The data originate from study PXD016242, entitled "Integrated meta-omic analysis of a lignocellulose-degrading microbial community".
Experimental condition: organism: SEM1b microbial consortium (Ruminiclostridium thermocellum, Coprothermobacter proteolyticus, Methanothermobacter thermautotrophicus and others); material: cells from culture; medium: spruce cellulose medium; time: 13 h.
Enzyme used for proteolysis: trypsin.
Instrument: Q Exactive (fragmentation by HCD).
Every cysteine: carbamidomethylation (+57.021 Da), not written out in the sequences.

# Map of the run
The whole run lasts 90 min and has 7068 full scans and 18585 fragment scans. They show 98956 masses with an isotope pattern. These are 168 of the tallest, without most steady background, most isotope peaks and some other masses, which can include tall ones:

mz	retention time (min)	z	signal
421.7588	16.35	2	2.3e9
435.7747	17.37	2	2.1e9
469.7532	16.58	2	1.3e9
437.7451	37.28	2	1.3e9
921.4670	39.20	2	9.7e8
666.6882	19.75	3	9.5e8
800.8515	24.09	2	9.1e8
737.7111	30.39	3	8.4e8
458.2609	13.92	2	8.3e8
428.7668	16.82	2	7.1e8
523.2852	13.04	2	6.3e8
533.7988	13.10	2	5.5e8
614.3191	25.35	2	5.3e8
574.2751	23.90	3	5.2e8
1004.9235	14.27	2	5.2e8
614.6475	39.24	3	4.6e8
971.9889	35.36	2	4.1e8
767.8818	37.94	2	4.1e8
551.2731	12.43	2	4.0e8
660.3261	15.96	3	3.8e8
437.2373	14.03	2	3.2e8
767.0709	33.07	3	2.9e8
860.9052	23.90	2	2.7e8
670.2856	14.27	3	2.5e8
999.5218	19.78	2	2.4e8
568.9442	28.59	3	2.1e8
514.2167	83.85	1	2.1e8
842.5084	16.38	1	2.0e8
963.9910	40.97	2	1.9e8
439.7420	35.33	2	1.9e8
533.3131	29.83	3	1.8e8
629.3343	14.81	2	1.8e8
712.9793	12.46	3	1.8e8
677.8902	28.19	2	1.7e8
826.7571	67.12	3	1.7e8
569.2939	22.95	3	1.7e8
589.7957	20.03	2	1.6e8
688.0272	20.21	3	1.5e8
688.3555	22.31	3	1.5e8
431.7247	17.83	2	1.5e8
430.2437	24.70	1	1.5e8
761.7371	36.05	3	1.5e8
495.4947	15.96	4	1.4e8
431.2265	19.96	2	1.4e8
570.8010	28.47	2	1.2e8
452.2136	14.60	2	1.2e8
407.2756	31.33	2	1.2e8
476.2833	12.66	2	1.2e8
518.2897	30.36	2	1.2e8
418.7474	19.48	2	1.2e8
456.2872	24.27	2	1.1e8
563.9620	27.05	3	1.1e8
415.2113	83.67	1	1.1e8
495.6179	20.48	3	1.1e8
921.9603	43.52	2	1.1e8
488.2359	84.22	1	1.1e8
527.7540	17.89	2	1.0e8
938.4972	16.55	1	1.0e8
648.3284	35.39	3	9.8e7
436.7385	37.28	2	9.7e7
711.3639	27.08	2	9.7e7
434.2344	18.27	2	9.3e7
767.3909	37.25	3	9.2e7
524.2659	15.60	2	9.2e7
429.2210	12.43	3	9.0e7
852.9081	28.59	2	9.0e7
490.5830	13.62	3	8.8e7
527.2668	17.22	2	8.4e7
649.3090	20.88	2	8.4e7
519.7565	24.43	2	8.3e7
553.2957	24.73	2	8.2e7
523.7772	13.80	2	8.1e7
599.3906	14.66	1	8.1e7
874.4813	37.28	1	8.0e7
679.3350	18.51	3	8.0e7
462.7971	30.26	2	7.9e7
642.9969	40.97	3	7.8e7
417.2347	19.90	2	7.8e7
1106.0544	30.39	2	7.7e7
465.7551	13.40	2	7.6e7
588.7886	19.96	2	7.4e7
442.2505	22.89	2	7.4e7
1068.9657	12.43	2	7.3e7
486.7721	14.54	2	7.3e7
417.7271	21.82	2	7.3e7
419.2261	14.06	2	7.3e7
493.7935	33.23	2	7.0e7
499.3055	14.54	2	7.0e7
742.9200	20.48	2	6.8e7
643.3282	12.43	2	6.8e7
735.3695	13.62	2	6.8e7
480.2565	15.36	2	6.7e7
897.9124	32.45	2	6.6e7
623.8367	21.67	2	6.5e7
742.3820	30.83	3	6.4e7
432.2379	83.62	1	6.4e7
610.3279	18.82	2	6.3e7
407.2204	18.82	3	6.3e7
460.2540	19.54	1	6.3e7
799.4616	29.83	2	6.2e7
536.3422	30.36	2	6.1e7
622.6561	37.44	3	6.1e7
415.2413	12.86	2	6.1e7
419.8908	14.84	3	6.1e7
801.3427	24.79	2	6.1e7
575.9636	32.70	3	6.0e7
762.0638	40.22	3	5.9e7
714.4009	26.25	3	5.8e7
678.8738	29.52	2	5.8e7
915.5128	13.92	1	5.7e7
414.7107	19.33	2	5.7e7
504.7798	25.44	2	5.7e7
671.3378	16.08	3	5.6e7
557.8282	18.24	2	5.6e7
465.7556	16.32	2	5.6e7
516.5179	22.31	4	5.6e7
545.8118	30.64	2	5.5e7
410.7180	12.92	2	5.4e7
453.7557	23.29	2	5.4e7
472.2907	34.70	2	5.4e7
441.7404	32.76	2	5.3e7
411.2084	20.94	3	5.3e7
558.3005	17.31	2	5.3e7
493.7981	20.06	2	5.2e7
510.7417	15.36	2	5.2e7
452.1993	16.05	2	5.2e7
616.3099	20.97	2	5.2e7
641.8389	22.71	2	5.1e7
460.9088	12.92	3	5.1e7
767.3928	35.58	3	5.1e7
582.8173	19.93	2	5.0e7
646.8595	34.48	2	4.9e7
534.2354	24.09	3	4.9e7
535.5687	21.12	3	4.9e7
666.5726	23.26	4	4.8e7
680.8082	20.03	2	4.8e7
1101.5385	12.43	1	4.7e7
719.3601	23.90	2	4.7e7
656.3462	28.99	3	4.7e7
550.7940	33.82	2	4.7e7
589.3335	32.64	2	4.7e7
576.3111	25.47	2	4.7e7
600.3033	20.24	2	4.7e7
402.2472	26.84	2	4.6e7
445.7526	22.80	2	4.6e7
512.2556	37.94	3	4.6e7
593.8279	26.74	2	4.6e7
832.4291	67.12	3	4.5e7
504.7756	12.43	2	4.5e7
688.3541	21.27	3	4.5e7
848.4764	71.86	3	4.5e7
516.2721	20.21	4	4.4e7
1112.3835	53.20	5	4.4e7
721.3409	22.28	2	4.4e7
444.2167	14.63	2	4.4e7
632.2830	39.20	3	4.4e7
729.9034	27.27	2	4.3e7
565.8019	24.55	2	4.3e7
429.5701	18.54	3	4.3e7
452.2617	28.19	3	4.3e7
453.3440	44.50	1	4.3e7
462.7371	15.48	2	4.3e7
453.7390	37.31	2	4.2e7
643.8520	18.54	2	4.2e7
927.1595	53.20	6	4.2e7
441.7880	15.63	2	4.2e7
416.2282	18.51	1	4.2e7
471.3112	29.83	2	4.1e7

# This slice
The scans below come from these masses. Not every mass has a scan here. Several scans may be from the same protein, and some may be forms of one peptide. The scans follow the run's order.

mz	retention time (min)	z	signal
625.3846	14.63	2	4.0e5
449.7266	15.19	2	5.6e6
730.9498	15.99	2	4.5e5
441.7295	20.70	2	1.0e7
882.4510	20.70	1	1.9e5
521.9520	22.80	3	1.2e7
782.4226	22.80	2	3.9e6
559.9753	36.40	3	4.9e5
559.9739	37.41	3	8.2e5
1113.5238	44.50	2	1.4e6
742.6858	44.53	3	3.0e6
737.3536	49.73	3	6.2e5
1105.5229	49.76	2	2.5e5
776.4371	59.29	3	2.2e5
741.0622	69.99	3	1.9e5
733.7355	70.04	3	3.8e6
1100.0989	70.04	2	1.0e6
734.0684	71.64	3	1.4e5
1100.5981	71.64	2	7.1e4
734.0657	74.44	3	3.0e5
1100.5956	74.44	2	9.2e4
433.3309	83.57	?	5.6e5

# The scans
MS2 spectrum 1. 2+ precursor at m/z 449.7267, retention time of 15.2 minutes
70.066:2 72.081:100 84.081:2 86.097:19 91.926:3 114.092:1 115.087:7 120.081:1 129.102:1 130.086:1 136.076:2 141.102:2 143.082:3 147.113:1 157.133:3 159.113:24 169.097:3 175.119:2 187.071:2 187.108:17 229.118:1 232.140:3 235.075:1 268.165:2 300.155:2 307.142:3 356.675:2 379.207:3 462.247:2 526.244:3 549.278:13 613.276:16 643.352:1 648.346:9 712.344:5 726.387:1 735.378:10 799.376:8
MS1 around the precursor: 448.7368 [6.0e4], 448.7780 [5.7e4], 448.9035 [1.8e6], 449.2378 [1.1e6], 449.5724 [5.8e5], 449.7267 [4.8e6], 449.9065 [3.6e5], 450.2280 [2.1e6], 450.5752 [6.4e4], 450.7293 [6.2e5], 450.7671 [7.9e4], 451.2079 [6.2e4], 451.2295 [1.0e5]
Candidate: VSVSM[Oxidation]FGR (99%)
Peak identities: 72.081 [Imm-V] | 120.081 [Imm-F] | 159.113 [a2] | 169.097 [b2-H2O] | 175.119 [y1] | 187.108 [b2] | 232.140 [y2] | 235.075 [SM[Oxidation] internal] | 268.165 [b3-H2O] | 307.142 [y5++] | 356.675 [y6++] | 379.207 [y3] | 462.247 [y4-CH4SO] | 526.244 [y4] | 549.278 [y5-CH4SO] | 613.276 [y5] | 648.346 [y6-CH4SO] | 712.344 [y6] | 735.378 [y7-CH4SO] | 799.376 [y7]

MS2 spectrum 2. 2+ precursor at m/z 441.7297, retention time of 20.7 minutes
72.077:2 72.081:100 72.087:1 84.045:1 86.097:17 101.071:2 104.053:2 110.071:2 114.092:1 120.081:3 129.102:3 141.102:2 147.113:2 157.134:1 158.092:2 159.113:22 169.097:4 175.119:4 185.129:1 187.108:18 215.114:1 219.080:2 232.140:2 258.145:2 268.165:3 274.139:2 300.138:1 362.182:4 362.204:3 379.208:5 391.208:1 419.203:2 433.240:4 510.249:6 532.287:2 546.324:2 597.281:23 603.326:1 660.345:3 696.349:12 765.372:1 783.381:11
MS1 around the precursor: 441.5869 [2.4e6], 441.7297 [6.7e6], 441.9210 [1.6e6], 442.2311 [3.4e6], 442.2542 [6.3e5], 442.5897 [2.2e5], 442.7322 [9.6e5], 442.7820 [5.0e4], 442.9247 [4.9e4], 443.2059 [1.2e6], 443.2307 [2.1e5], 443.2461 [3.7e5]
Relative to scan 1, this peptide measures about 15.99 Da lighter. Shared peaks include scan 1's b2, y1, y2 and y3. Moved by the same mass: scan 1's y4 to 510.249, y5 to 597.281, y6 to 696.349, y7 to 783.381.
Candidate: VSVSMFGR (99%)
Peak identities: 72.081 [Imm-V] | 104.053 [Imm-M] | 120.081 [Imm-F] | 158.092 [y1-NH3] | 159.113 [a2] | 169.097 [b2-H2O] | 175.119 [y1] | 187.108 [b2] | 215.114 [y2-NH3] | 219.080 [SM internal] | 232.140 [y2] | 268.165 [b3-H2O] | 274.139 [SVS internal] | 362.182 [y3-NH3] | 379.208 [y3] | 510.249 [y4] | 597.281 [y5] | 696.349 [y6] | 765.372 [y7-H2O] | 783.381 [y7]

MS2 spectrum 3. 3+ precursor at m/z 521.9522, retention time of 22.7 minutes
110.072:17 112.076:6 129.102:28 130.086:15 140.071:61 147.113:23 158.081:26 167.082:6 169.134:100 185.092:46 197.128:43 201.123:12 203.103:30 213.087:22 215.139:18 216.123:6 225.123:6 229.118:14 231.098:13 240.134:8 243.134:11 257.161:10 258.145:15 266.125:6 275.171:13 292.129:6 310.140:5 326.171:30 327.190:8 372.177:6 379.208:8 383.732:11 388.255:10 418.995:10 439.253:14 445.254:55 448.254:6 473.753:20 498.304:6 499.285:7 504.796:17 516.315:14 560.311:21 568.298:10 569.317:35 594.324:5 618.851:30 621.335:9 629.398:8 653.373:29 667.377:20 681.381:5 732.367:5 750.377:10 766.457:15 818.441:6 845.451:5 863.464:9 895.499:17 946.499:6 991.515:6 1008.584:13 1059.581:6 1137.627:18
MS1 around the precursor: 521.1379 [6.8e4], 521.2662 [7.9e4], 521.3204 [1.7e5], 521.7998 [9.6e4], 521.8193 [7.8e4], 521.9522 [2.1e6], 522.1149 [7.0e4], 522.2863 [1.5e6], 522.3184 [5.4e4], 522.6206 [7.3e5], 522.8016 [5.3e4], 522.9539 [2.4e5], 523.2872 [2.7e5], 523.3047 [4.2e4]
Candidate: ETPVELELHQIQK (99%)
Peak identities: 110.072 [Imm-H] | 129.102 [y1-H2O] | 130.086 [y1-NH3] | 147.113 [y1] | 169.134 [PV-CO internal] | 197.128 [PV internal] | 201.123 [VE-CO internal] | 203.103 [a2] | 213.087 [b2-H2O] | 215.139 [EL-CO internal] | 225.123 [EL-H2O internal] | 229.118 [VE internal] | 231.098 [b2] | 243.134 [EL internal] | 257.161 [y2-H2O] | 258.145 [y2-NH3] | 266.125 [HQ internal] | 275.171 [y2] | 310.140 [b3-H2O] | 326.171 [PVE internal] | 327.190 [y5++] | 372.177 [ELE internal] | 379.208 [LHQ internal] | 383.732 [y6++] | 388.255 [y3] | 439.253 [y7-H2O++] | 445.254 [y11+++] | 448.254 [y7++] | 498.304 [y4-H2O] | 499.285 [y4-NH3] | 504.796 [y8++] | 516.315 [y4] | 560.311 [y9-H2O++] | 568.298 [PVELE internal] | 569.317 [y9++] | 618.851 [y10++] | 653.373 [y5] | 667.377 [y11++] | 681.381 [PVELEL internal] | 766.457 [y6] | 895.499 [y7] | 1008.584 [y8] | 1137.627 [y9]

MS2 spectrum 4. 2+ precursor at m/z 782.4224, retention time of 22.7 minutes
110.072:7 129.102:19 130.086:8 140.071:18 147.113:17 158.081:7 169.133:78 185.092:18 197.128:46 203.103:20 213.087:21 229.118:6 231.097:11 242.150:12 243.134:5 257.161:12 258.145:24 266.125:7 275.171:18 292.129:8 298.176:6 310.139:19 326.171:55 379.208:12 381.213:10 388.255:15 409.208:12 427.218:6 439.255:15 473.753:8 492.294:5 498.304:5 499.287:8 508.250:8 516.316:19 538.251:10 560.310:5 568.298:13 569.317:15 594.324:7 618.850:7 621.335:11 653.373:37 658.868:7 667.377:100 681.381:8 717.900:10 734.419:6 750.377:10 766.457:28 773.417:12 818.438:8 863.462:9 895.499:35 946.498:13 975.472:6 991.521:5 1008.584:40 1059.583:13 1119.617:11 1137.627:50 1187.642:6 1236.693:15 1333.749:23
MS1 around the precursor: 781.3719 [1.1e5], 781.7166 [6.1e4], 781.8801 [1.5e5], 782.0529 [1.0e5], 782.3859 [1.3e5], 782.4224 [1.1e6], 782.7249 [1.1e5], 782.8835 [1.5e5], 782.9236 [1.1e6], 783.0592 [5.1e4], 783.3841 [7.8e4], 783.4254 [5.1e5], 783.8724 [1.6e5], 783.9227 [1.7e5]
The same neutral mass as scan 3, in a different charge state and at about the same time. The peaks in common include scan 3's y5, y6, y7, y8, y9, y9++, y10++ and y11++.
Candidate: ETPVELELHQIQK (99%)
Peak identities: 110.072 [Imm-H] | 129.102 [y1-H2O] | 130.086 [y1-NH3] | 147.113 [y1] | 169.133 [PV-CO internal] | 197.128 [PV internal] | 203.103 [a2] | 213.087 [b2-H2O] | 229.118 [VE internal] | 231.097 [b2] | 242.150 [QI internal] | 243.134 [EL internal] | 257.161 [y2-H2O] | 258.145 [y2-NH3] | 266.125 [HQ internal] | 275.171 [y2] | 298.176 [TPV internal] | 310.139 [b3-H2O] | 326.171 [PVE internal] | 379.208 [LHQ internal] | 388.255 [y3] | 409.208 [b4-H2O] | 427.218 [b4] | 439.255 [PVEL internal] | 492.294 [LHQI internal] | 498.304 [y4-H2O] | 499.287 [y4-NH3] | 508.250 [ELHQ internal] | 516.316 [y4] | 538.251 [b5-H2O] | 560.310 [y9-H2O++] | 568.298 [PVELE internal] | 569.317 [y9++] | 618.850 [y10++] | 653.373 [y5] | 658.868 [y11-NH3++] | 667.377 [y11++] | 681.381 [PVELEL internal] | 717.900 [y12++] | 766.457 [y6] | 773.417 [precursor-H2O++] | 895.499 [y7] | 1008.584 [y8] | 1119.617 [y9-H2O] | 1137.627 [y9] | 1236.693 [y10] | 1333.749 [y11]

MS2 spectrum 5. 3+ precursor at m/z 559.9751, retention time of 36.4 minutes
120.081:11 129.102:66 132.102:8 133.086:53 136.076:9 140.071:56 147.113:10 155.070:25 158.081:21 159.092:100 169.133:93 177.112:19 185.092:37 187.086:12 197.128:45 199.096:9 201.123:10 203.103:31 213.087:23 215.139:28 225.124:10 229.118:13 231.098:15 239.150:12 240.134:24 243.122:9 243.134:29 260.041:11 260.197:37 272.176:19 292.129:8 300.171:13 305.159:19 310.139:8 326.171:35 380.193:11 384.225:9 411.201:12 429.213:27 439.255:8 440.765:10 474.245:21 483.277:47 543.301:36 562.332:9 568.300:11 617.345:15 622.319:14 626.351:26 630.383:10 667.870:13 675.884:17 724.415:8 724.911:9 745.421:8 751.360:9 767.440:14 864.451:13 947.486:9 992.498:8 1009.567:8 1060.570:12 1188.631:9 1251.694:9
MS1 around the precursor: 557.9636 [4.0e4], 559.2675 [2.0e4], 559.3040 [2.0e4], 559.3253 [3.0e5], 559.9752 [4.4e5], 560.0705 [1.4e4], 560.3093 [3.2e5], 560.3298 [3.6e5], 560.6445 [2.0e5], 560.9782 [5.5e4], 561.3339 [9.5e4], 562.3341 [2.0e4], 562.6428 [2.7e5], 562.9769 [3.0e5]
Compared with scan 3, this peptide measures about 114.07 Da heavier. Recurring here: scan 3's b2. Shifted by that mass, divided by the ion's charge: scan 3's y4 to 630.383 (y5 here), y5 to 767.440 (y6 here), y5++ to 384.225 (y6++ here), y6++ to 440.765 (y7++ here), y7 to 1009.567 (y8 here).
Candidate: ETPVELELHQIQ[Deamidated]KI (60%); or ETPVELELHQ[Deamidated]IQKI (40%)
Same sequence; the site is what is uncertain.
Peak identities (top candidate): 132.102 [y1] | 203.103 [a2] | 213.087 [b2-H2O] | 231.098 [b2] | 260.197 [y2] | 310.139 [b3-H2O] | 384.225 [y6++] | 440.765 [y7++] | 483.277 [y12+++] | 617.345 [y10-H2O++] | 626.351 [y10++] | 630.383 [y5] | 675.884 [y11++] | 724.415 [y12++] | 724.911 [y12++ isotope] | 767.440 [y6] | 1009.567 [y8] | 1251.694 [y10]

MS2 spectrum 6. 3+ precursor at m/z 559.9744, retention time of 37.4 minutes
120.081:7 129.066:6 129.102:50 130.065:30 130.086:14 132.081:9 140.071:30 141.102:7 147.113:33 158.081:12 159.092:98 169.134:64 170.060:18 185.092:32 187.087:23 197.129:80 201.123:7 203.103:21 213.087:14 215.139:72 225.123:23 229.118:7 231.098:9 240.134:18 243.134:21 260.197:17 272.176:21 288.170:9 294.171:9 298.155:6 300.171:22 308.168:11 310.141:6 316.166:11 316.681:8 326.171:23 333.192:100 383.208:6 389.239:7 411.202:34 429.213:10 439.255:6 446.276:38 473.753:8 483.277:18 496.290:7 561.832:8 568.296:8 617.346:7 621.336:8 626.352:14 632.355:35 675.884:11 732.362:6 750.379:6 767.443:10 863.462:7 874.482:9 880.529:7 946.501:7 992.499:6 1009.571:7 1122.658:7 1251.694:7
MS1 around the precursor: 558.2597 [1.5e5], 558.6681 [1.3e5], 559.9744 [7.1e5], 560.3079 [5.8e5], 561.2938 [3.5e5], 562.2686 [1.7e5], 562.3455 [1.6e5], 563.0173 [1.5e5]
Against scan 3, the neutral mass is about 114.07 Da heavier. Shared peaks include that scan's b2. Moved by the same mass: scan 3's y2 to 389.239 (y3 here), y5 to 767.443 (y6 here), y6 to 880.529 (y7 here), y7 to 1009.571 (y8 here), y8 to 1122.658 (y9 here).
Candidate: ETPVELELHQIQ[Deamidated]KI (85%)
Peak identities: 203.103 [a2] | 213.087 [b2-H2O] | 231.098 [b2] | 260.197 [y2] | 310.141 [b3-H2O] | 389.239 [y3] | 483.277 [y12+++] | 496.290 [y8-H2O++] | 561.832 [y9++] | 617.346 [y10-H2O++] | 626.352 [y10++] | 675.884 [y11++] | 767.443 [y6] | 880.529 [y7] | 1009.571 [y8] | 1122.658 [y9] | 1251.694 [y10]

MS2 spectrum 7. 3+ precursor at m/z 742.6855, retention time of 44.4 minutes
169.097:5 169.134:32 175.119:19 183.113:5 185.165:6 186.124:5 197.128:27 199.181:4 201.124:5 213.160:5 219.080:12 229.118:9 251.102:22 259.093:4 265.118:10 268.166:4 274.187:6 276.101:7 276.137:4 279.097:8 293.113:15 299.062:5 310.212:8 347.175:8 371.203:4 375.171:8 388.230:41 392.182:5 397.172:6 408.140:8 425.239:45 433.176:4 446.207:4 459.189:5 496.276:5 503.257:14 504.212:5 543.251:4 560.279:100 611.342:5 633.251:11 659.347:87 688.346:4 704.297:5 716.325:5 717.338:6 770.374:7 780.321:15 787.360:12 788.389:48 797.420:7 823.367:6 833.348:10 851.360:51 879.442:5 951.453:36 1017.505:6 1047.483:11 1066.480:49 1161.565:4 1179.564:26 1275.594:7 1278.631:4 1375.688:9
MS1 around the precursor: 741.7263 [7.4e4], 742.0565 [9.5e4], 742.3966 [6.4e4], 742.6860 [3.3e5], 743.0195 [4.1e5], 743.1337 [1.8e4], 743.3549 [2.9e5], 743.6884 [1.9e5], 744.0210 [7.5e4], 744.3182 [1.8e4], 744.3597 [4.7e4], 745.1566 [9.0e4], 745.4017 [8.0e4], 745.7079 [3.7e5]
Candidate: AM[Oxidation]GVEEFAPVLDYEVGDNVR (99%)
Peak identities: 169.097 [AP internal] | 169.134 [PV-CO internal] | 175.119 [y1] | 185.165 [VL-CO internal] | 197.128 [PV internal] | 201.124 [VE-CO internal] | 213.160 [VL internal] | 219.080 [b2] | 229.118 [VE internal] | 251.102 [DY-CO internal] | 259.093 [EE internal] | 265.118 [YE-CO internal] | 268.166 [APV internal] | 274.187 [y2] | 276.101 [b3] | 279.097 [DY internal] | 293.113 [YE internal] | 310.212 [PVL internal] | 347.175 [a4] | 371.203 [y3-NH3] | 375.171 [b4] | 388.230 [y3] | 392.182 [LDY internal] | 408.140 [DYE internal] | 425.239 [PVLD internal] | 433.176 [M[Oxidation]GVE internal] | 503.257 [y4] | 504.212 [b5] | 543.251 [y5-NH3] | 560.279 [y5] | 633.251 [b6] | 659.347 [y6] | 688.346 [y12++] | 716.325 [b7-CH4SO] | 770.374 [y7-H2O] | 780.321 [b7] | 787.360 [b8-CH4SO] | 788.389 [y7] | 823.367 [a8] | 833.348 [b8-H2O] | 851.360 [b8] | 951.453 [y8] | 1047.483 [b10] | 1066.480 [y9] | 1179.564 [y10] | 1275.594 [b12] | 1278.631 [y11] | 1375.688 [y12]

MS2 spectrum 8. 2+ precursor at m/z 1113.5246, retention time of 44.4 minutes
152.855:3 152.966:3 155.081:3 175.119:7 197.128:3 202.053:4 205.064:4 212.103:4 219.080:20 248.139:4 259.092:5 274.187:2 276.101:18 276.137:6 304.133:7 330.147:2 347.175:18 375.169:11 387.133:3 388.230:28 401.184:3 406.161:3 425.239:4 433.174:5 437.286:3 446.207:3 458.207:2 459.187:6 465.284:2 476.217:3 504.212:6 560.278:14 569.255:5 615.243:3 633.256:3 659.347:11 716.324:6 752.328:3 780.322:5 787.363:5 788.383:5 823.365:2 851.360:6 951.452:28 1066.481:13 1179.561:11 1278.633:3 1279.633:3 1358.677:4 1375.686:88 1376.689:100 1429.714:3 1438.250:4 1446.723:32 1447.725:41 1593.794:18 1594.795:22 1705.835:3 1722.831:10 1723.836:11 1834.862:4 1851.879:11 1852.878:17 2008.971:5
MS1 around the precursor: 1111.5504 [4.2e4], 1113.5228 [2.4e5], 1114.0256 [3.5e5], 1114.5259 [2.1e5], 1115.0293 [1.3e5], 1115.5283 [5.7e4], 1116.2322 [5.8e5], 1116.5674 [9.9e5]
The same neutral mass as scan 7, at another charge and at about the same time. Recurring here: that scan's y5, y6, y7, y8, y9, y10, y11 and y12.
Candidate: AM[Oxidation]GVEEFAPVLDYEVGDNVR (99%)
Peak identities: 155.081 [b2-CH4SO] | 175.119 [y1] | 197.128 [PV internal] | 205.064 [M[Oxidation]G internal] | 212.103 [b3-CH4SO] | 219.080 [b2] | 259.092 [EE internal] | 274.187 [y2] | 276.101 [b3] | 304.133 [M[Oxidation]GV internal] | 347.175 [a4] | 375.169 [b4] | 388.230 [y3] | 406.161 [EEF internal] | 425.239 [PVLD internal] | 433.174 [M[Oxidation]GVE internal] | 476.217 [a5] | 504.212 [b5] | 560.278 [y5] | 569.255 [b6-CH4SO] | 615.243 [b6-H2O] | 633.256 [b6] | 659.347 [y6] | 716.324 [b7-CH4SO] | 752.328 [a7] | 780.322 [b7] | 787.363 [b8-CH4SO] | 788.383 [y7] | 823.365 [a8] | 851.360 [b8] | 951.452 [y8] | 1066.481 [y9] | 1179.561 [y10] | 1278.633 [y11] | 1279.633 [y11 isotope] | 1375.686 [y12] | 1376.689 [y12 isotope] | 1446.723 [y13] | 1447.725 [y13 isotope] | 1593.794 [y14] | 1594.795 [y14 isotope] | 1722.831 [y15] | 1723.836 [y15 isotope] | 1834.862 [y16-NH3] | 1851.879 [y16] | 1852.878 [y16 isotope]

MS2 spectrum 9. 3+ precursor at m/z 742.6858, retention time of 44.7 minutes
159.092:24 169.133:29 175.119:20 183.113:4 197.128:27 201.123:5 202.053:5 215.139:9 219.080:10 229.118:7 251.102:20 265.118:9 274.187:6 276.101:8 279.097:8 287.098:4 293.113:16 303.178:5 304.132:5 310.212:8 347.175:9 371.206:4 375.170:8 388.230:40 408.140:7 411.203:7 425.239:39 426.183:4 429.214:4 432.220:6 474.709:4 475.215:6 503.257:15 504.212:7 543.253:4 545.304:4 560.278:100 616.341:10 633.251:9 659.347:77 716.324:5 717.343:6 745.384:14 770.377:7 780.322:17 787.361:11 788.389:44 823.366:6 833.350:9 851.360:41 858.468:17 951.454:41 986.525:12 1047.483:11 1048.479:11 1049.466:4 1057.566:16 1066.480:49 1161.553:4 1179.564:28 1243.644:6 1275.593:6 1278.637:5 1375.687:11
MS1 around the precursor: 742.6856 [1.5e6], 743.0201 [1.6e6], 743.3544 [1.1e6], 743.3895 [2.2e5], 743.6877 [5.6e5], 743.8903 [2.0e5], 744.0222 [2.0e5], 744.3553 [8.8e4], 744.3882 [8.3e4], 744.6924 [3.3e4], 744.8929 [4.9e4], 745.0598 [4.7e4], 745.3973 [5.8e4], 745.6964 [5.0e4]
The same precursor as scan 7 and at about the same time. Recurring here: scan 7's y5, y6, y7, y8, y9, y10, y11 and y12.
Candidate: AM[Oxidation]GVEEFAPVLDYEVGDNVR (99%)
Peak identities: 169.133 [PV-CO internal] | 175.119 [y1] | 197.128 [PV internal] | 201.123 [VE-CO internal] | 219.080 [b2] | 229.118 [VE internal] | 251.102 [DY-CO internal] | 265.118 [YE-CO internal] | 274.187 [y2] | 276.101 [b3] | 279.097 [DY internal] | 287.098 [GDN internal] | 293.113 [YE internal] | 304.132 [M[Oxidation]GV internal] | 310.212 [PVL internal] | 347.175 [a4] | 371.206 [y3-NH3] | 375.170 [b4] | 388.230 [y3] | 408.140 [DYE internal] | 425.239 [PVLD internal] | 503.257 [y4] | 504.212 [b5] | 543.253 [y5-NH3] | 560.278 [y5] | 633.251 [b6] | 659.347 [y6] | 716.324 [b7-CH4SO] | 717.343 [PVLDYE internal] | 770.377 [y7-H2O] | 780.322 [b7] | 787.361 [b8-CH4SO] | 788.389 [y7] | 823.366 [a8] | 833.350 [b8-H2O] | 851.360 [b8] | 951.454 [y8] | 1047.483 [b10] | 1048.479 [b10 isotope] | 1066.480 [y9] | 1161.553 [y10-H2O] | 1179.564 [y10] | 1275.593 [b12] | 1278.637 [y11] | 1375.687 [y12]

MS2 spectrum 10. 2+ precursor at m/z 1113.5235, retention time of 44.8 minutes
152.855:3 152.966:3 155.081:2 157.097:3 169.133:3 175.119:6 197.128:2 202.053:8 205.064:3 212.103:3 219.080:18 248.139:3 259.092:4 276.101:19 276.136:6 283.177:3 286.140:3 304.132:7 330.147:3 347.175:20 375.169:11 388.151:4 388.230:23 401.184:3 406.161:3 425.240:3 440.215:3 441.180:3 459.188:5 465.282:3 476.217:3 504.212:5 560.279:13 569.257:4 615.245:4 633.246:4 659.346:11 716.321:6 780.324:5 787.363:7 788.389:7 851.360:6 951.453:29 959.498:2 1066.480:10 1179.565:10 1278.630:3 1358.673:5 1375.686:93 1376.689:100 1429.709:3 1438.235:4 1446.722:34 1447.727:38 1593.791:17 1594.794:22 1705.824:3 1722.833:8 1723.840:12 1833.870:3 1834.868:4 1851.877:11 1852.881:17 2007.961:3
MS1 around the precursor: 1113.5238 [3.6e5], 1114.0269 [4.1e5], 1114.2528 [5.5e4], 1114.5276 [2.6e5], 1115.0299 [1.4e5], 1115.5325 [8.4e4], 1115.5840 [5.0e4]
The same precursor as scan 8 and at about the same time. The peaks in common include that scan's y9, y10, y11, y12, y13, y14, y15 and y16.
Candidate: AM[Oxidation]GVEEFAPVLDYEVGDNVR (99%)
Peak identities: 155.081 [b2-CH4SO] | 157.097 [GV internal] | 169.133 [PV-CO internal] | 175.119 [y1] | 197.128 [PV internal] | 205.064 [M[Oxidation]G internal] | 212.103 [b3-CH4SO] | 219.080 [b2] | 259.092 [EE internal] | 276.101 [b3] | 286.140 [GVE internal] | 304.132 [M[Oxidation]GV internal] | 347.175 [a4] | 375.169 [b4] | 388.151 [EEF-H2O internal] | 388.230 [y3] | 406.161 [EEF internal] | 425.240 [PVLD internal] | 440.215 [b5-CH4SO] | 476.217 [a5] | 504.212 [b5] | 560.279 [y5] | 569.257 [b6-CH4SO] | 615.245 [b6-H2O] | 659.346 [y6] | 716.321 [b7-CH4SO] | 780.324 [b7] | 787.363 [b8-CH4SO] | 788.389 [y7] | 851.360 [b8] | 951.453 [y8] | 1066.480 [y9] | 1179.565 [y10] | 1278.630 [y11] | 1375.686 [y12] | 1376.689 [y12 isotope] | 1446.722 [y13] | 1447.727 [y13 isotope] | 1593.791 [y14] | 1594.794 [y14 isotope] | 1722.833 [y15] | 1723.840 [y15 isotope] | 1833.870 [y16-H2O] | 1834.868 [y16-H2O isotope] | 1851.877 [y16] | 1852.881 [y16 isotope] | 2007.961 [y18]

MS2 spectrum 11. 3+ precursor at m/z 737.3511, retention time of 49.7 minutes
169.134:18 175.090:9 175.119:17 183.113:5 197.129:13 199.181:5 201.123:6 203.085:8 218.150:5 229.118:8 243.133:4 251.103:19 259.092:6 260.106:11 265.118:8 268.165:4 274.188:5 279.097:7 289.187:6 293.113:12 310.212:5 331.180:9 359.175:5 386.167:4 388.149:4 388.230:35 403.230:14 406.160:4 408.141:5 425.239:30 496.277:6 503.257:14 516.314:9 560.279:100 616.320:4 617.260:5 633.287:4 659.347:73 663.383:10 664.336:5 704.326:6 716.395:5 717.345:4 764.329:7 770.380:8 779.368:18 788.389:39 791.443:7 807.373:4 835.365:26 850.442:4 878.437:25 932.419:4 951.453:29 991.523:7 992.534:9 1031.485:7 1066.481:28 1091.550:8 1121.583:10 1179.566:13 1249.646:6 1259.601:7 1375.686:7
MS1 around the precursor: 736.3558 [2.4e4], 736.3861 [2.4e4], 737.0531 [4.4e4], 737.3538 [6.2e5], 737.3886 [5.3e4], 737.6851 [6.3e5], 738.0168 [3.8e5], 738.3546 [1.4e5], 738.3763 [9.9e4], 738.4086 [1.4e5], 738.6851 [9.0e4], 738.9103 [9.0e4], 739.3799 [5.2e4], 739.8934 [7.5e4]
Compared with scan 10, this peptide measures about 16.00 Da lighter. The peaks in common include scan 10's y3, y5, y6, y7, y8, y9, y10 and y12. Moved by the same mass: that scan's b2 to 203.085, b3 to 260.106, b4 to 359.175, b7 to 764.329, b8 to 835.365.
Candidate: AMGVEEFAPVLDYEVGDNVR (99%)
Peak identities: 169.134 [PV-CO internal] | 175.090 [a2] | 175.119 [y1] | 197.129 [PV internal] | 201.123 [VE-CO internal] | 203.085 [b2] | 229.118 [VE internal] | 251.103 [DY-CO internal] | 259.092 [EE internal] | 260.106 [b3] | 265.118 [YE-CO internal] | 268.165 [APV internal] | 274.188 [y2] | 279.097 [DY internal] | 293.113 [YE internal] | 310.212 [PVL internal] | 331.180 [a4] | 359.175 [b4] | 386.167 [VGDN internal] | 388.149 [EEF-H2O internal] | 388.230 [y3] | 406.160 [EEF internal] | 408.141 [DYE internal] | 425.239 [PVLD internal] | 503.257 [y4] | 560.279 [y5] | 617.260 [b6] | 659.347 [y6] | 717.345 [PVLDYE internal] | 764.329 [b7] | 770.380 [y7-H2O] | 788.389 [y7] | 807.373 [a8] | 835.365 [b8] | 932.419 [b9] | 951.453 [y8] | 1031.485 [b10] | 1066.481 [y9] | 1179.566 [y10] | 1259.601 [b12] | 1375.686 [y12]
Likely interfering peptide: LGEHNIDVLEGNEQFINAAK, charge 3, m/z 737.71; its peaks: 218.150 [y2] | 289.187 [y3] | 403.230 [y4] | 516.314 [y5] | 663.383 [y6] | 779.368 [b7] | 791.443 [y7] | 878.437 [b8] | 991.523 [b9] | 1091.550 [y10]

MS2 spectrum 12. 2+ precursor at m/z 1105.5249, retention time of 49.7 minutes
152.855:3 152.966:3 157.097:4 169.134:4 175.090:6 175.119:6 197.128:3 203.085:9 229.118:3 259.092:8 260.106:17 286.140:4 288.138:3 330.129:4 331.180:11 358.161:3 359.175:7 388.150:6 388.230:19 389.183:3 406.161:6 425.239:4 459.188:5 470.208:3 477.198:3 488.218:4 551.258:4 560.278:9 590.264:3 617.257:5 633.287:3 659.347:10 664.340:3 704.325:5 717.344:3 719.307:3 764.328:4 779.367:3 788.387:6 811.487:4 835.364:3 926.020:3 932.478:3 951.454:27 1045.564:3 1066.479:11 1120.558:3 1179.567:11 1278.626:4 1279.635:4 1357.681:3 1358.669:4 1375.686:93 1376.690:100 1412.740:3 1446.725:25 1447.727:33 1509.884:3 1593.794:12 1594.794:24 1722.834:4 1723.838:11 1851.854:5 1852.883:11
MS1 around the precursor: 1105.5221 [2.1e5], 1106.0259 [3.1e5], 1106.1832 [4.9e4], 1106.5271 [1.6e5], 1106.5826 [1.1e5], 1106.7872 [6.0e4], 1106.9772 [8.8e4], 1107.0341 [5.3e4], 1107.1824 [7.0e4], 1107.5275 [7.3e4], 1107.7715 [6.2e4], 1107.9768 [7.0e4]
Same neutral mass as scan 11, in a different charge state and at about the same time. Recurring here: that scan's y3, y5, y6, y7, y8, y9, y10 and y12.
Candidate: AMGVEEFAPVLDYEVGDNVR (99%)
Peak identities: 157.097 [GV internal] | 169.134 [PV-CO internal] | 175.090 [a2] | 175.119 [y1] | 197.128 [PV internal] | 203.085 [b2] | 229.118 [VE internal] | 259.092 [EE internal] | 260.106 [b3] | 286.140 [GVE internal] | 288.138 [MGV internal] | 331.180 [a4] | 358.161 [VEE internal] | 359.175 [b4] | 388.150 [EEF-H2O internal] | 388.230 [y3] | 406.161 [EEF internal] | 425.239 [PVLD internal] | 470.208 [b5-H2O] | 477.198 [EEFA internal] | 488.218 [b5] | 560.278 [y5] | 617.257 [b6] | 659.347 [y6] | 717.344 [PVLDYE internal] | 764.328 [b7] | 788.387 [y7] | 835.364 [b8] | 951.454 [y8] | 1066.479 [y9] | 1179.567 [y10] | 1278.626 [y11] | 1279.635 [y11 isotope] | 1357.681 [y12-H2O] | 1358.669 [y12-NH3] | 1375.686 [y12] | 1376.690 [y12 isotope] | 1446.725 [y13] | 1447.727 [y13 isotope] | 1593.794 [y14] | 1722.834 [y15]

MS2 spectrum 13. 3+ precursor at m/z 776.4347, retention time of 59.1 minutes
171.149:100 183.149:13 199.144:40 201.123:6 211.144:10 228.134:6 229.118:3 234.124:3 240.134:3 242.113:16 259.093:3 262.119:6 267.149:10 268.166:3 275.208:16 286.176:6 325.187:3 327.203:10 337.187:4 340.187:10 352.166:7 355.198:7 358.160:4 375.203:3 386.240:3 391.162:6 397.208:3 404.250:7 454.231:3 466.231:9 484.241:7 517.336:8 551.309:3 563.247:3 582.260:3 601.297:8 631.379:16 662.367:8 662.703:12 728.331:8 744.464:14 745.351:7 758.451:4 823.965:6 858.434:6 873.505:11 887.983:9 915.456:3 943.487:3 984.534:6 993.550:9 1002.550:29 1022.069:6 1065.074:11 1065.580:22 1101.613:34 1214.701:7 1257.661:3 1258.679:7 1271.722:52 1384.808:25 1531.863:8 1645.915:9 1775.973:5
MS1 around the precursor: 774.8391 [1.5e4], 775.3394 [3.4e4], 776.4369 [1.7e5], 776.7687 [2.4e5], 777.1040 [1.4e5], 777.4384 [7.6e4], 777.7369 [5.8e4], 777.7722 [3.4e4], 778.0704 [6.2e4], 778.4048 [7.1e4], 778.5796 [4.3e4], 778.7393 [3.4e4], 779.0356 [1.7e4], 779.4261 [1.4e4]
Candidate: VVSGPLENFIGIVEEINLEKK (99%)
Peak identities: 171.149 [a2] | 183.149 [PL-CO internal] | 199.144 [b2] | 201.123 [VE-CO internal] | 211.144 [PL internal] | 228.134 [IN internal] | 229.118 [VE internal] | 234.124 [NF-CO internal] | 242.113 [SGP internal] | 259.093 [EE internal] | 262.119 [NF internal] | 268.166 [b3-H2O] | 275.208 [y2] | 286.176 [b3] | 325.187 [b4-H2O] | 340.187 [PLE internal] | 355.198 [SGPL internal] | 358.160 [VEE internal] | 375.203 [NFI internal] | 386.240 [y3-H2O] | 391.162 [ENF internal] | 397.208 [GPLE internal] | 404.250 [y3] | 454.231 [PLEN internal] | 517.336 [y4] | 551.309 [y9++] | 601.297 [PLENF internal] | 631.379 [y5] | 744.464 [y6] | 873.505 [y7] | 887.983 [y15++] | 943.487 [b9] | 984.534 [y8-H2O] | 1002.550 [y8] | 1065.074 [y19++] | 1065.580 [y19++ isotope] | 1101.613 [y9] | 1214.701 [y10] | 1271.722 [y11] | 1384.808 [y12] | 1531.863 [y13] | 1645.915 [y14]

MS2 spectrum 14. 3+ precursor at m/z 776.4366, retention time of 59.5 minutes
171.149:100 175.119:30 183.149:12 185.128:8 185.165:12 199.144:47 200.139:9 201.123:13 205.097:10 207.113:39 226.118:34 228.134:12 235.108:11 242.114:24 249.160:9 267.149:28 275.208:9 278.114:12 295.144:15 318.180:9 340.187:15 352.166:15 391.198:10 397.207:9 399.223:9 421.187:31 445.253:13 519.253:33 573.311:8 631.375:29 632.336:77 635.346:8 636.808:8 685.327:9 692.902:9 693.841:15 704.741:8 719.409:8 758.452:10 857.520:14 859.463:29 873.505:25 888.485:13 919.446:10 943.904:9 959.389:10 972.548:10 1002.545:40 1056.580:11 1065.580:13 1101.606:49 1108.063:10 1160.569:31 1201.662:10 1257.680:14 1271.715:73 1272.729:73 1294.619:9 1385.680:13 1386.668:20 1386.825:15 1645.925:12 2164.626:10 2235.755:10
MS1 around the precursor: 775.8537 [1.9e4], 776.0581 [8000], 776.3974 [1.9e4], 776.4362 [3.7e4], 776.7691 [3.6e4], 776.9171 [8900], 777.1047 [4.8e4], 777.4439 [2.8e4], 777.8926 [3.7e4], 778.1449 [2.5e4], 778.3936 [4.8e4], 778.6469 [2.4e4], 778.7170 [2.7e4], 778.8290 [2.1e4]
The same precursor as scan 13 and at about the same time. Recurring here: that scan's b2, y2, y5, y7, y8, y9, y11 and y14.
Candidate: VVSGPLENFIGIVEEINLEKK (90%)
Peak identities: 171.149 [a2] | 199.144 [b2] | 242.114 [SGP internal] | 275.208 [y2] | 318.180 [FIG internal] | 340.187 [PLE internal] | 397.207 [GPLE internal] | 399.223 [GIVE internal] | 631.375 [y5] | 692.902 [y12++] | 873.505 [y7] | 1002.545 [y8] | 1056.580 [b10] | 1101.606 [y9] | 1271.715 [y11] | 1272.729 [y11 isotope] | 1645.925 [y14]

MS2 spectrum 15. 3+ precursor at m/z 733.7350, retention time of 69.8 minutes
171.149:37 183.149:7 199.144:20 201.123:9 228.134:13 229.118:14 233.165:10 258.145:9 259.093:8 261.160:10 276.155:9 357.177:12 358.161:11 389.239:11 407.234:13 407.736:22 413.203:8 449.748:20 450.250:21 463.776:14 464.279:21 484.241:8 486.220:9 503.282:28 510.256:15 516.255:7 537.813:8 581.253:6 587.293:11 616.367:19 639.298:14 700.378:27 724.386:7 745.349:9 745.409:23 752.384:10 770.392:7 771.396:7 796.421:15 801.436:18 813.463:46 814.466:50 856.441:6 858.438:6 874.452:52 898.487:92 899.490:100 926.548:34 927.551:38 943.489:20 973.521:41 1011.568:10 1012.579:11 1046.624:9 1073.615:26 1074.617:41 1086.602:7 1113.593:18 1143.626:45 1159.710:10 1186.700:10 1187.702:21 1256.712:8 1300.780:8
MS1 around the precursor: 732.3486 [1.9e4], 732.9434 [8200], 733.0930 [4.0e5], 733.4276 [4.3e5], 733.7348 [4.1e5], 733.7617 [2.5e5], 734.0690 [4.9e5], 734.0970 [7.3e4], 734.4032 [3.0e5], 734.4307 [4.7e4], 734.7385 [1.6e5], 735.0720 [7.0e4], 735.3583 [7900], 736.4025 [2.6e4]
Relative to scan 13, the neutral mass is about 128.10 Da lighter. The peaks in common include that scan's b2 and b9. Moved by the same mass: that scan's y3 to 276.155 (y2 here), y4 to 389.239 (y3 here), y5 to 503.282 (y4 here), y6 to 616.367 (y5 here), y7 to 745.409 (y6 here).
Candidate: VVSGPLENFIGIVEEINLEK (99%)
Peak identities: 171.149 [a2] | 199.144 [b2] | 258.145 [y2-H2O] | 276.155 [y2] | 357.177 [LEN internal] | 358.161 [VEE internal] | 389.239 [y3] | 486.220 [EEIN internal] | 503.282 [y4] | 616.367 [y5] | 745.409 [y6] | 796.421 [b8] | 856.441 [y7-H2O] | 874.452 [y7] | 943.489 [b9] | 973.521 [y8] | 1086.602 [y9] | 1113.593 [b11] | 1143.626 [y10] | 1256.712 [y11]
Likely interfering peptide: RFPDAILIFLLPPSLDELK, charge 3, m/z 733.09; its peaks: 516.255 [b4] | 587.293 [b5] | 700.378 [b6] | 801.436 [y7] | 813.463 [b7] | 898.487 [y8] | 926.548 [b8] | 1011.568 [y9] | 1073.615 [b9] | 1186.700 [b10]

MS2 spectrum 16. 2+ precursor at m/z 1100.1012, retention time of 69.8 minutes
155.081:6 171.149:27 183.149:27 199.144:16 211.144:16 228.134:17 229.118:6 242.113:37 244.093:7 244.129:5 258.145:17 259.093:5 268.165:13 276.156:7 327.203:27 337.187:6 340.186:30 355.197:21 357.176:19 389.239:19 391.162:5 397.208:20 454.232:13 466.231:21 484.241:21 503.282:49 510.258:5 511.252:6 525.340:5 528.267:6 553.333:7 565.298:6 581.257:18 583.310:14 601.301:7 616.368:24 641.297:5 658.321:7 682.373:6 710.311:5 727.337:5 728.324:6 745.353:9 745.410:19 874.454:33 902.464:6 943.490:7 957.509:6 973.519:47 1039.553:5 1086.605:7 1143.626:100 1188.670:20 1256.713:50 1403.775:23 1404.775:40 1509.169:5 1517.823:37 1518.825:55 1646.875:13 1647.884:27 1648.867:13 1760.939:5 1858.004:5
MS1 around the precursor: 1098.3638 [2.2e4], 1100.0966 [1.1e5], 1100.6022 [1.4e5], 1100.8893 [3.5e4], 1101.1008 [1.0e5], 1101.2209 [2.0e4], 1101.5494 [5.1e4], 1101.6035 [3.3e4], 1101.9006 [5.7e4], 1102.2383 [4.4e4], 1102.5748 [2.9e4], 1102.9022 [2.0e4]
Same neutral mass as scan 15, at another charge and at about the same time. Recurring here: that scan's y4, y5, y6, y7, y8, y9, y10 and y11.
Candidate: VVSGPLENFIGIVEEINLEK (99%)
Peak identities: 155.081 [GP internal] | 171.149 [a2] | 183.149 [PL-CO internal] | 199.144 [b2] | 211.144 [PL internal] | 228.134 [IN internal] | 229.118 [VE internal] | 242.113 [SGP internal] | 244.093 [EN internal] | 244.129 [VSG internal] | 258.145 [y2-H2O] | 259.093 [EE internal] | 268.165 [b3-H2O] | 276.156 [y2] | 340.186 [PLE internal] | 355.197 [SGPL internal] | 357.176 [LEN internal] | 389.239 [y3] | 391.162 [ENF internal] | 397.208 [GPLE internal] | 454.232 [PLEN internal] | 503.282 [y4] | 525.340 [a6] | 553.333 [b6] | 601.301 [PLENF internal] | 616.368 [y5] | 682.373 [b7] | 745.410 [y6] | 874.454 [y7] | 943.490 [b9] | 957.509 [y17++] | 973.519 [y8] | 1039.553 [b10-NH3] | 1086.605 [y9] | 1143.626 [y10] | 1256.713 [y11] | 1403.775 [y12] | 1517.823 [y13] | 1518.825 [y13 isotope] | 1646.875 [y14]

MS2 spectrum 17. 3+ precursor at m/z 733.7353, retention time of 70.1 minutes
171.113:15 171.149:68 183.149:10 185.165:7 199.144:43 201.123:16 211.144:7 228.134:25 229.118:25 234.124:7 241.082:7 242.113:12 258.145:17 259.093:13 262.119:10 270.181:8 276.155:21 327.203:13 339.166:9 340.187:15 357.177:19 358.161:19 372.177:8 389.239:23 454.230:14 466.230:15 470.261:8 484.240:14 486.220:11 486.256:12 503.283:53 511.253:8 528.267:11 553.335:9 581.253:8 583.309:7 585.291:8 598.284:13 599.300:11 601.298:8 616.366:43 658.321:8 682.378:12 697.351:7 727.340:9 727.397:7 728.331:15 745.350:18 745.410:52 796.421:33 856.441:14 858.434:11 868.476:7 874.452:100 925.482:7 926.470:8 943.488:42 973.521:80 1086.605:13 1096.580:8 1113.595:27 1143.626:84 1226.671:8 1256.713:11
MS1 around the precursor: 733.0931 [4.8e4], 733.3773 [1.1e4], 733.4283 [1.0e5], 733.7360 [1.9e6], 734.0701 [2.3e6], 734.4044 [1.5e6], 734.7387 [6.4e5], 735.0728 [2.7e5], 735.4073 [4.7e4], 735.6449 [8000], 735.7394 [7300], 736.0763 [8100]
The same precursor as scan 15 and at about the same time. Shared peaks include scan 15's y4, y5, y6, y7, y8, y9, y10 and y11.
Candidate: VVSGPLENFIGIVEEINLEK (99%)
Peak identities: 171.113 [IG internal] | 171.149 [a2] | 183.149 [PL-CO internal] | 199.144 [b2] | 201.123 [VE-CO internal] | 211.144 [PL internal] | 228.134 [IN internal] | 229.118 [VE internal] | 234.124 [NF-CO internal] | 241.082 [EE-H2O internal] | 242.113 [SGP internal] | 258.145 [y2-H2O] | 259.093 [EE internal] | 262.119 [NF internal] | 270.181 [GIV internal] | 276.155 [y2] | 339.166 [LEN-H2O internal] | 340.187 [PLE internal] | 357.177 [LEN internal] | 358.161 [VEE internal] | 372.177 [EEI internal] | 389.239 [y3] | 454.230 [PLEN internal] | 470.261 [EINL internal] | 486.220 [EEIN internal] | 486.256 [y4-NH3] | 503.283 [y4] | 553.335 [b6] | 601.298 [PLENF internal] | 616.366 [y5] | 682.378 [b7] | 727.397 [y6-H2O] | 745.410 [y6] | 796.421 [b8] | 856.441 [y7-H2O] | 874.452 [y7] | 925.482 [b9-H2O] | 926.470 [b9-NH3] | 943.488 [b9] | 973.521 [y8] | 1086.605 [y9] | 1113.595 [b11] | 1143.626 [y10] | 1226.671 [b12] | 1256.713 [y11]

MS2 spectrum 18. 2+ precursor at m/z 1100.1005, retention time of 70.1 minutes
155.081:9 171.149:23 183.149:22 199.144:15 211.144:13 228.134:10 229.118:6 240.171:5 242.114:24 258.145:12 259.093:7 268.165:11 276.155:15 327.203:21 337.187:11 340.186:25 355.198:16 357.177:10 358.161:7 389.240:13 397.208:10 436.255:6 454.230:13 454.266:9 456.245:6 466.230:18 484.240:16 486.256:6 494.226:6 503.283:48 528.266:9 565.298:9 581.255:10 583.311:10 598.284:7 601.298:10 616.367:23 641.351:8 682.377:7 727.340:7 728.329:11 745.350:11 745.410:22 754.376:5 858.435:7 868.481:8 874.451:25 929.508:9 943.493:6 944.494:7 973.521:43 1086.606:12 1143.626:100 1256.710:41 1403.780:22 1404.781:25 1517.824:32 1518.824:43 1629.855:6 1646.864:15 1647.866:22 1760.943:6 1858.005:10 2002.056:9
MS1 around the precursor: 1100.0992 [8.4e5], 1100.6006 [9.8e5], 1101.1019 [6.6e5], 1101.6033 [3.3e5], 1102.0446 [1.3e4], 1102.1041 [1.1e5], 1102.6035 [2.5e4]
The same precursor as scan 16 and at about the same time. Shared peaks include that scan's y7, y8, y9, y10, y11, y12, y13 and y14.
Candidate: VVSGPLENFIGIVEEINLEK (99%)
Peak identities: 155.081 [GP internal] | 171.149 [a2] | 183.149 [PL-CO internal] | 199.144 [b2] | 211.144 [PL internal] | 228.134 [IN internal] | 229.118 [VE internal] | 242.114 [SGP internal] | 258.145 [y2-H2O] | 259.093 [EE internal] | 268.165 [b3-H2O] | 276.155 [y2] | 340.186 [PLE internal] | 355.198 [SGPL internal] | 357.177 [LEN internal] | 358.161 [VEE internal] | 389.240 [y3] | 397.208 [GPLE internal] | 454.230 [PLEN internal] | 486.256 [y4-NH3] | 503.283 [y4] | 601.298 [PLENF internal] | 616.367 [y5] | 682.377 [b7] | 745.410 [y6] | 874.451 [y7] | 943.493 [b9] | 944.494 [b9 isotope] | 973.521 [y8] | 1086.606 [y9] | 1143.626 [y10] | 1256.710 [y11] | 1403.780 [y12] | 1404.781 [y12 isotope] | 1517.824 [y13] | 1518.824 [y13 isotope] | 1646.864 [y14] | 1647.866 [y14 isotope]

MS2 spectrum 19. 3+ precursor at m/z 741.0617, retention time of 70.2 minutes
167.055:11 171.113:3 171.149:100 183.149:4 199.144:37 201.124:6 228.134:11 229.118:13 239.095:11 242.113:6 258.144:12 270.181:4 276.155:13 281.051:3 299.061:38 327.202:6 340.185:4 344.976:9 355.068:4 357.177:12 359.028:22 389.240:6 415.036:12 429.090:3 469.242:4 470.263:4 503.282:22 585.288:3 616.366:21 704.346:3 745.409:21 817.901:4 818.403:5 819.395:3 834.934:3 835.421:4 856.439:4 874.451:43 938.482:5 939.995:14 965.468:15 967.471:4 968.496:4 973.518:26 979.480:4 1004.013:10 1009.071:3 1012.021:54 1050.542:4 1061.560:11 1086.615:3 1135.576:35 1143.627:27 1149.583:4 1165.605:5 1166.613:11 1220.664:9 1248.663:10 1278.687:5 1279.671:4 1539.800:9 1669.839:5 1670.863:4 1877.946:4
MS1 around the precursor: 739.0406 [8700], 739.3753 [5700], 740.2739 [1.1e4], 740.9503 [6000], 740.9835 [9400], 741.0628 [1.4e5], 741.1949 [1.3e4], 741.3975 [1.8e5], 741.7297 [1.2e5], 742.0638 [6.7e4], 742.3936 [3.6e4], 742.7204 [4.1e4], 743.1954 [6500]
Compared with scan 16, this peptide measures about 21.98 Da heavier. Recurring here: that scan's y2, y3, y4, y5, y6, y7, y8 and y10. Shifted by that mass: that scan's b9 to 965.468.
Candidate: VVSGPLENFIGIVEEINLEK with a sodium ion in place of a proton (+21.982 Da); the site is not settled (90%)
Peak identities: 171.113 [IG internal] | 171.149 [a2] | 199.144 [b2] | 201.124 [VE-CO internal] | 228.134 [IN internal] | 229.118 [VE internal] | 242.113 [SGP internal] | 258.144 [y2-H2O] | 270.181 [GIV internal] | 276.155 [y2] | 357.177 [EIN internal] | 389.240 [y3] | 470.263 [EINL internal] | 503.282 [y4] | 616.366 [y5] | 745.409 [y6] | 818.403 [b8] | 834.934 [y14++] | 856.439 [y7-H2O] | 874.451 [y7] | 939.995 [y16++] | 965.468 [b9] | 973.518 [y8] | 1012.021 [y18++] | 1061.560 [y19++] | 1135.576 [b11] | 1143.627 [y10] | 1220.664 [a12] | 1248.663 [b12]

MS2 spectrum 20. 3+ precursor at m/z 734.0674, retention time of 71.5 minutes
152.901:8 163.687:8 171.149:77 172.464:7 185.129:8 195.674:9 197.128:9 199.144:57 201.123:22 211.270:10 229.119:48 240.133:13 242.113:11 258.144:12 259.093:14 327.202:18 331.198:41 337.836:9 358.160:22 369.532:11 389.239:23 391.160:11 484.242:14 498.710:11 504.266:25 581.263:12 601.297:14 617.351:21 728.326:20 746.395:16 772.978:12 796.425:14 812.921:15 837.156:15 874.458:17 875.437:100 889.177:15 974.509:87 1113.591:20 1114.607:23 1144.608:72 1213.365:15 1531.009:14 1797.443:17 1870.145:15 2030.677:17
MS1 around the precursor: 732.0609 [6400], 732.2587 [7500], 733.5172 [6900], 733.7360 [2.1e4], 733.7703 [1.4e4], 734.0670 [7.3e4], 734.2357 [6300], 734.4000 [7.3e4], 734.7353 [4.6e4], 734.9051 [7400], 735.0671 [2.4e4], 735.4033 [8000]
Against scan 16, this peptide measures about 0.99 Da heavier. Recurring here: scan 16's b2 and y3. Shifted by that mass: scan 16's y4 to 504.266, y5 to 617.351, y6 to 746.395, y7 to 875.437, y8 to 974.509.
Candidate: VVSGPLENFIGIVEEIN[Deamidated]LEK (99%)
Peak identities: 171.149 [a2] | 199.144 [b2] | 201.123 [VE-CO internal] | 229.119 [VE internal] | 242.113 [SGP internal] | 258.144 [y2-H2O] | 259.093 [EE internal] | 358.160 [VEE internal] | 389.239 [y3] | 391.160 [ENF internal] | 504.266 [y4] | 601.297 [PLENF internal] | 617.351 [y5] | 746.395 [y6] | 796.425 [b8] | 875.437 [y7] | 974.509 [y8] | 1113.591 [b11] | 1144.608 [y10]

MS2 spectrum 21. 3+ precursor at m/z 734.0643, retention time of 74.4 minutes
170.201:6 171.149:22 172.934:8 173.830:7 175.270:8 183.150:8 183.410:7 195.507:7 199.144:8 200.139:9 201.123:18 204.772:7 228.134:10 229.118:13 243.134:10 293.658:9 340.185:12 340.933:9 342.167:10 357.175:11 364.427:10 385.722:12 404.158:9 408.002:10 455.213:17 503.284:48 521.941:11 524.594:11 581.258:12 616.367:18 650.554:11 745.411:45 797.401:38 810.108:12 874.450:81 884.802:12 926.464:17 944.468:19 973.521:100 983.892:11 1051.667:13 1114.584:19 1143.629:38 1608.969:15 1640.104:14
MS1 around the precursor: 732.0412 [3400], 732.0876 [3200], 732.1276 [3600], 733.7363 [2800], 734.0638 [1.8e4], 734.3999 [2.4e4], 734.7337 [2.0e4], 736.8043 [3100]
Relative to scan 16, the neutral mass is about 0.98 Da heavier. Recurring here: that scan's b2, y4, y5, y6, y7, y8 and y10. Moved by the same mass: scan 16's b9 to 944.468.
Candidate: VVSGPLEN[Deamidated]FIGIVEEINLEK (95%)
Peak identities: 171.149 [a2] | 199.144 [b2] | 200.139 [IN-CO internal] | 201.123 [VE-CO internal] | 228.134 [IN internal] | 229.118 [VE internal] | 243.134 [LE internal] | 340.185 [PLE internal] | 357.175 [EIN internal] | 455.213 [PLEN[Deamidated] internal] | 503.284 [y4] | 616.367 [y5] | 745.411 [y6] | 797.401 [b8] | 874.450 [y7] | 926.464 [b9-H2O] | 944.468 [b9] | 973.521 [y8] | 1114.584 [b11] | 1143.629 [y10]

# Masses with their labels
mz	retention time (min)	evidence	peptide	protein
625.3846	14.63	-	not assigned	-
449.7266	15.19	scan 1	VSVSM[Oxidation]FGR	nusG
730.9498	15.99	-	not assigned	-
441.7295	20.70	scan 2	VSVSMFGR	nusG
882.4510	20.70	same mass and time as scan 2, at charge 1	VSVSMFGR	nusG
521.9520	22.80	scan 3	ETPVELELHQIQK	nusG
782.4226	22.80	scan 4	ETPVELELHQIQK	nusG
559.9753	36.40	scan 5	ETPVELELHQIQ[Deamidated]KI (site uncertain)	nusG
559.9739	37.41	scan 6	ETPVELELHQIQ[Deamidated]KI	nusG
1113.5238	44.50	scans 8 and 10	AM[Oxidation]GVEEFAPVLDYEVGDNVR	nusG
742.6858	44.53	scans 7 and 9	AM[Oxidation]GVEEFAPVLDYEVGDNVR	nusG
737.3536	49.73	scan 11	AMGVEEFAPVLDYEVGDNVR	nusG
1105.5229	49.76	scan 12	AMGVEEFAPVLDYEVGDNVR	nusG
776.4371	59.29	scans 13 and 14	VVSGPLENFIGIVEEINLEKK	nusG
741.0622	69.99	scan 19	VVSGPLENFIGIVEEINLEK + a sodium ion in place of a proton (+21.982 Da) (site open)	nusG
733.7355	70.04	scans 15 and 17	VVSGPLENFIGIVEEINLEK	nusG
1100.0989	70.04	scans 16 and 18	VVSGPLENFIGIVEEINLEK	nusG
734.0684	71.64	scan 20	VVSGPLENFIGIVEEIN[Deamidated]LEK	nusG
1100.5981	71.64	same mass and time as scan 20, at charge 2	VVSGPLENFIGIVEEIN[Deamidated]LEK	nusG
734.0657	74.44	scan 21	VVSGPLEN[Deamidated]FIGIVEEINLEK	nusG
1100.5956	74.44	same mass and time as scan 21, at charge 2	VVSGPLEN[Deamidated]FIGIVEEINLEK	nusG
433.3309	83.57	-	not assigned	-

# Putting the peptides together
- Scans 1, 2, 3, 4, 5, 6, 7, 8, 9, 10, 11, 12, 13, 14, 15, 16, 17, 18, 19, 20 and 21: 6 peptides of Transcription termination/antitermination protein NusG (nusG, A3DIY9, Acetivibrio thermocellus). These scans cover residues 112-152 and 156-177 of its 177 residues.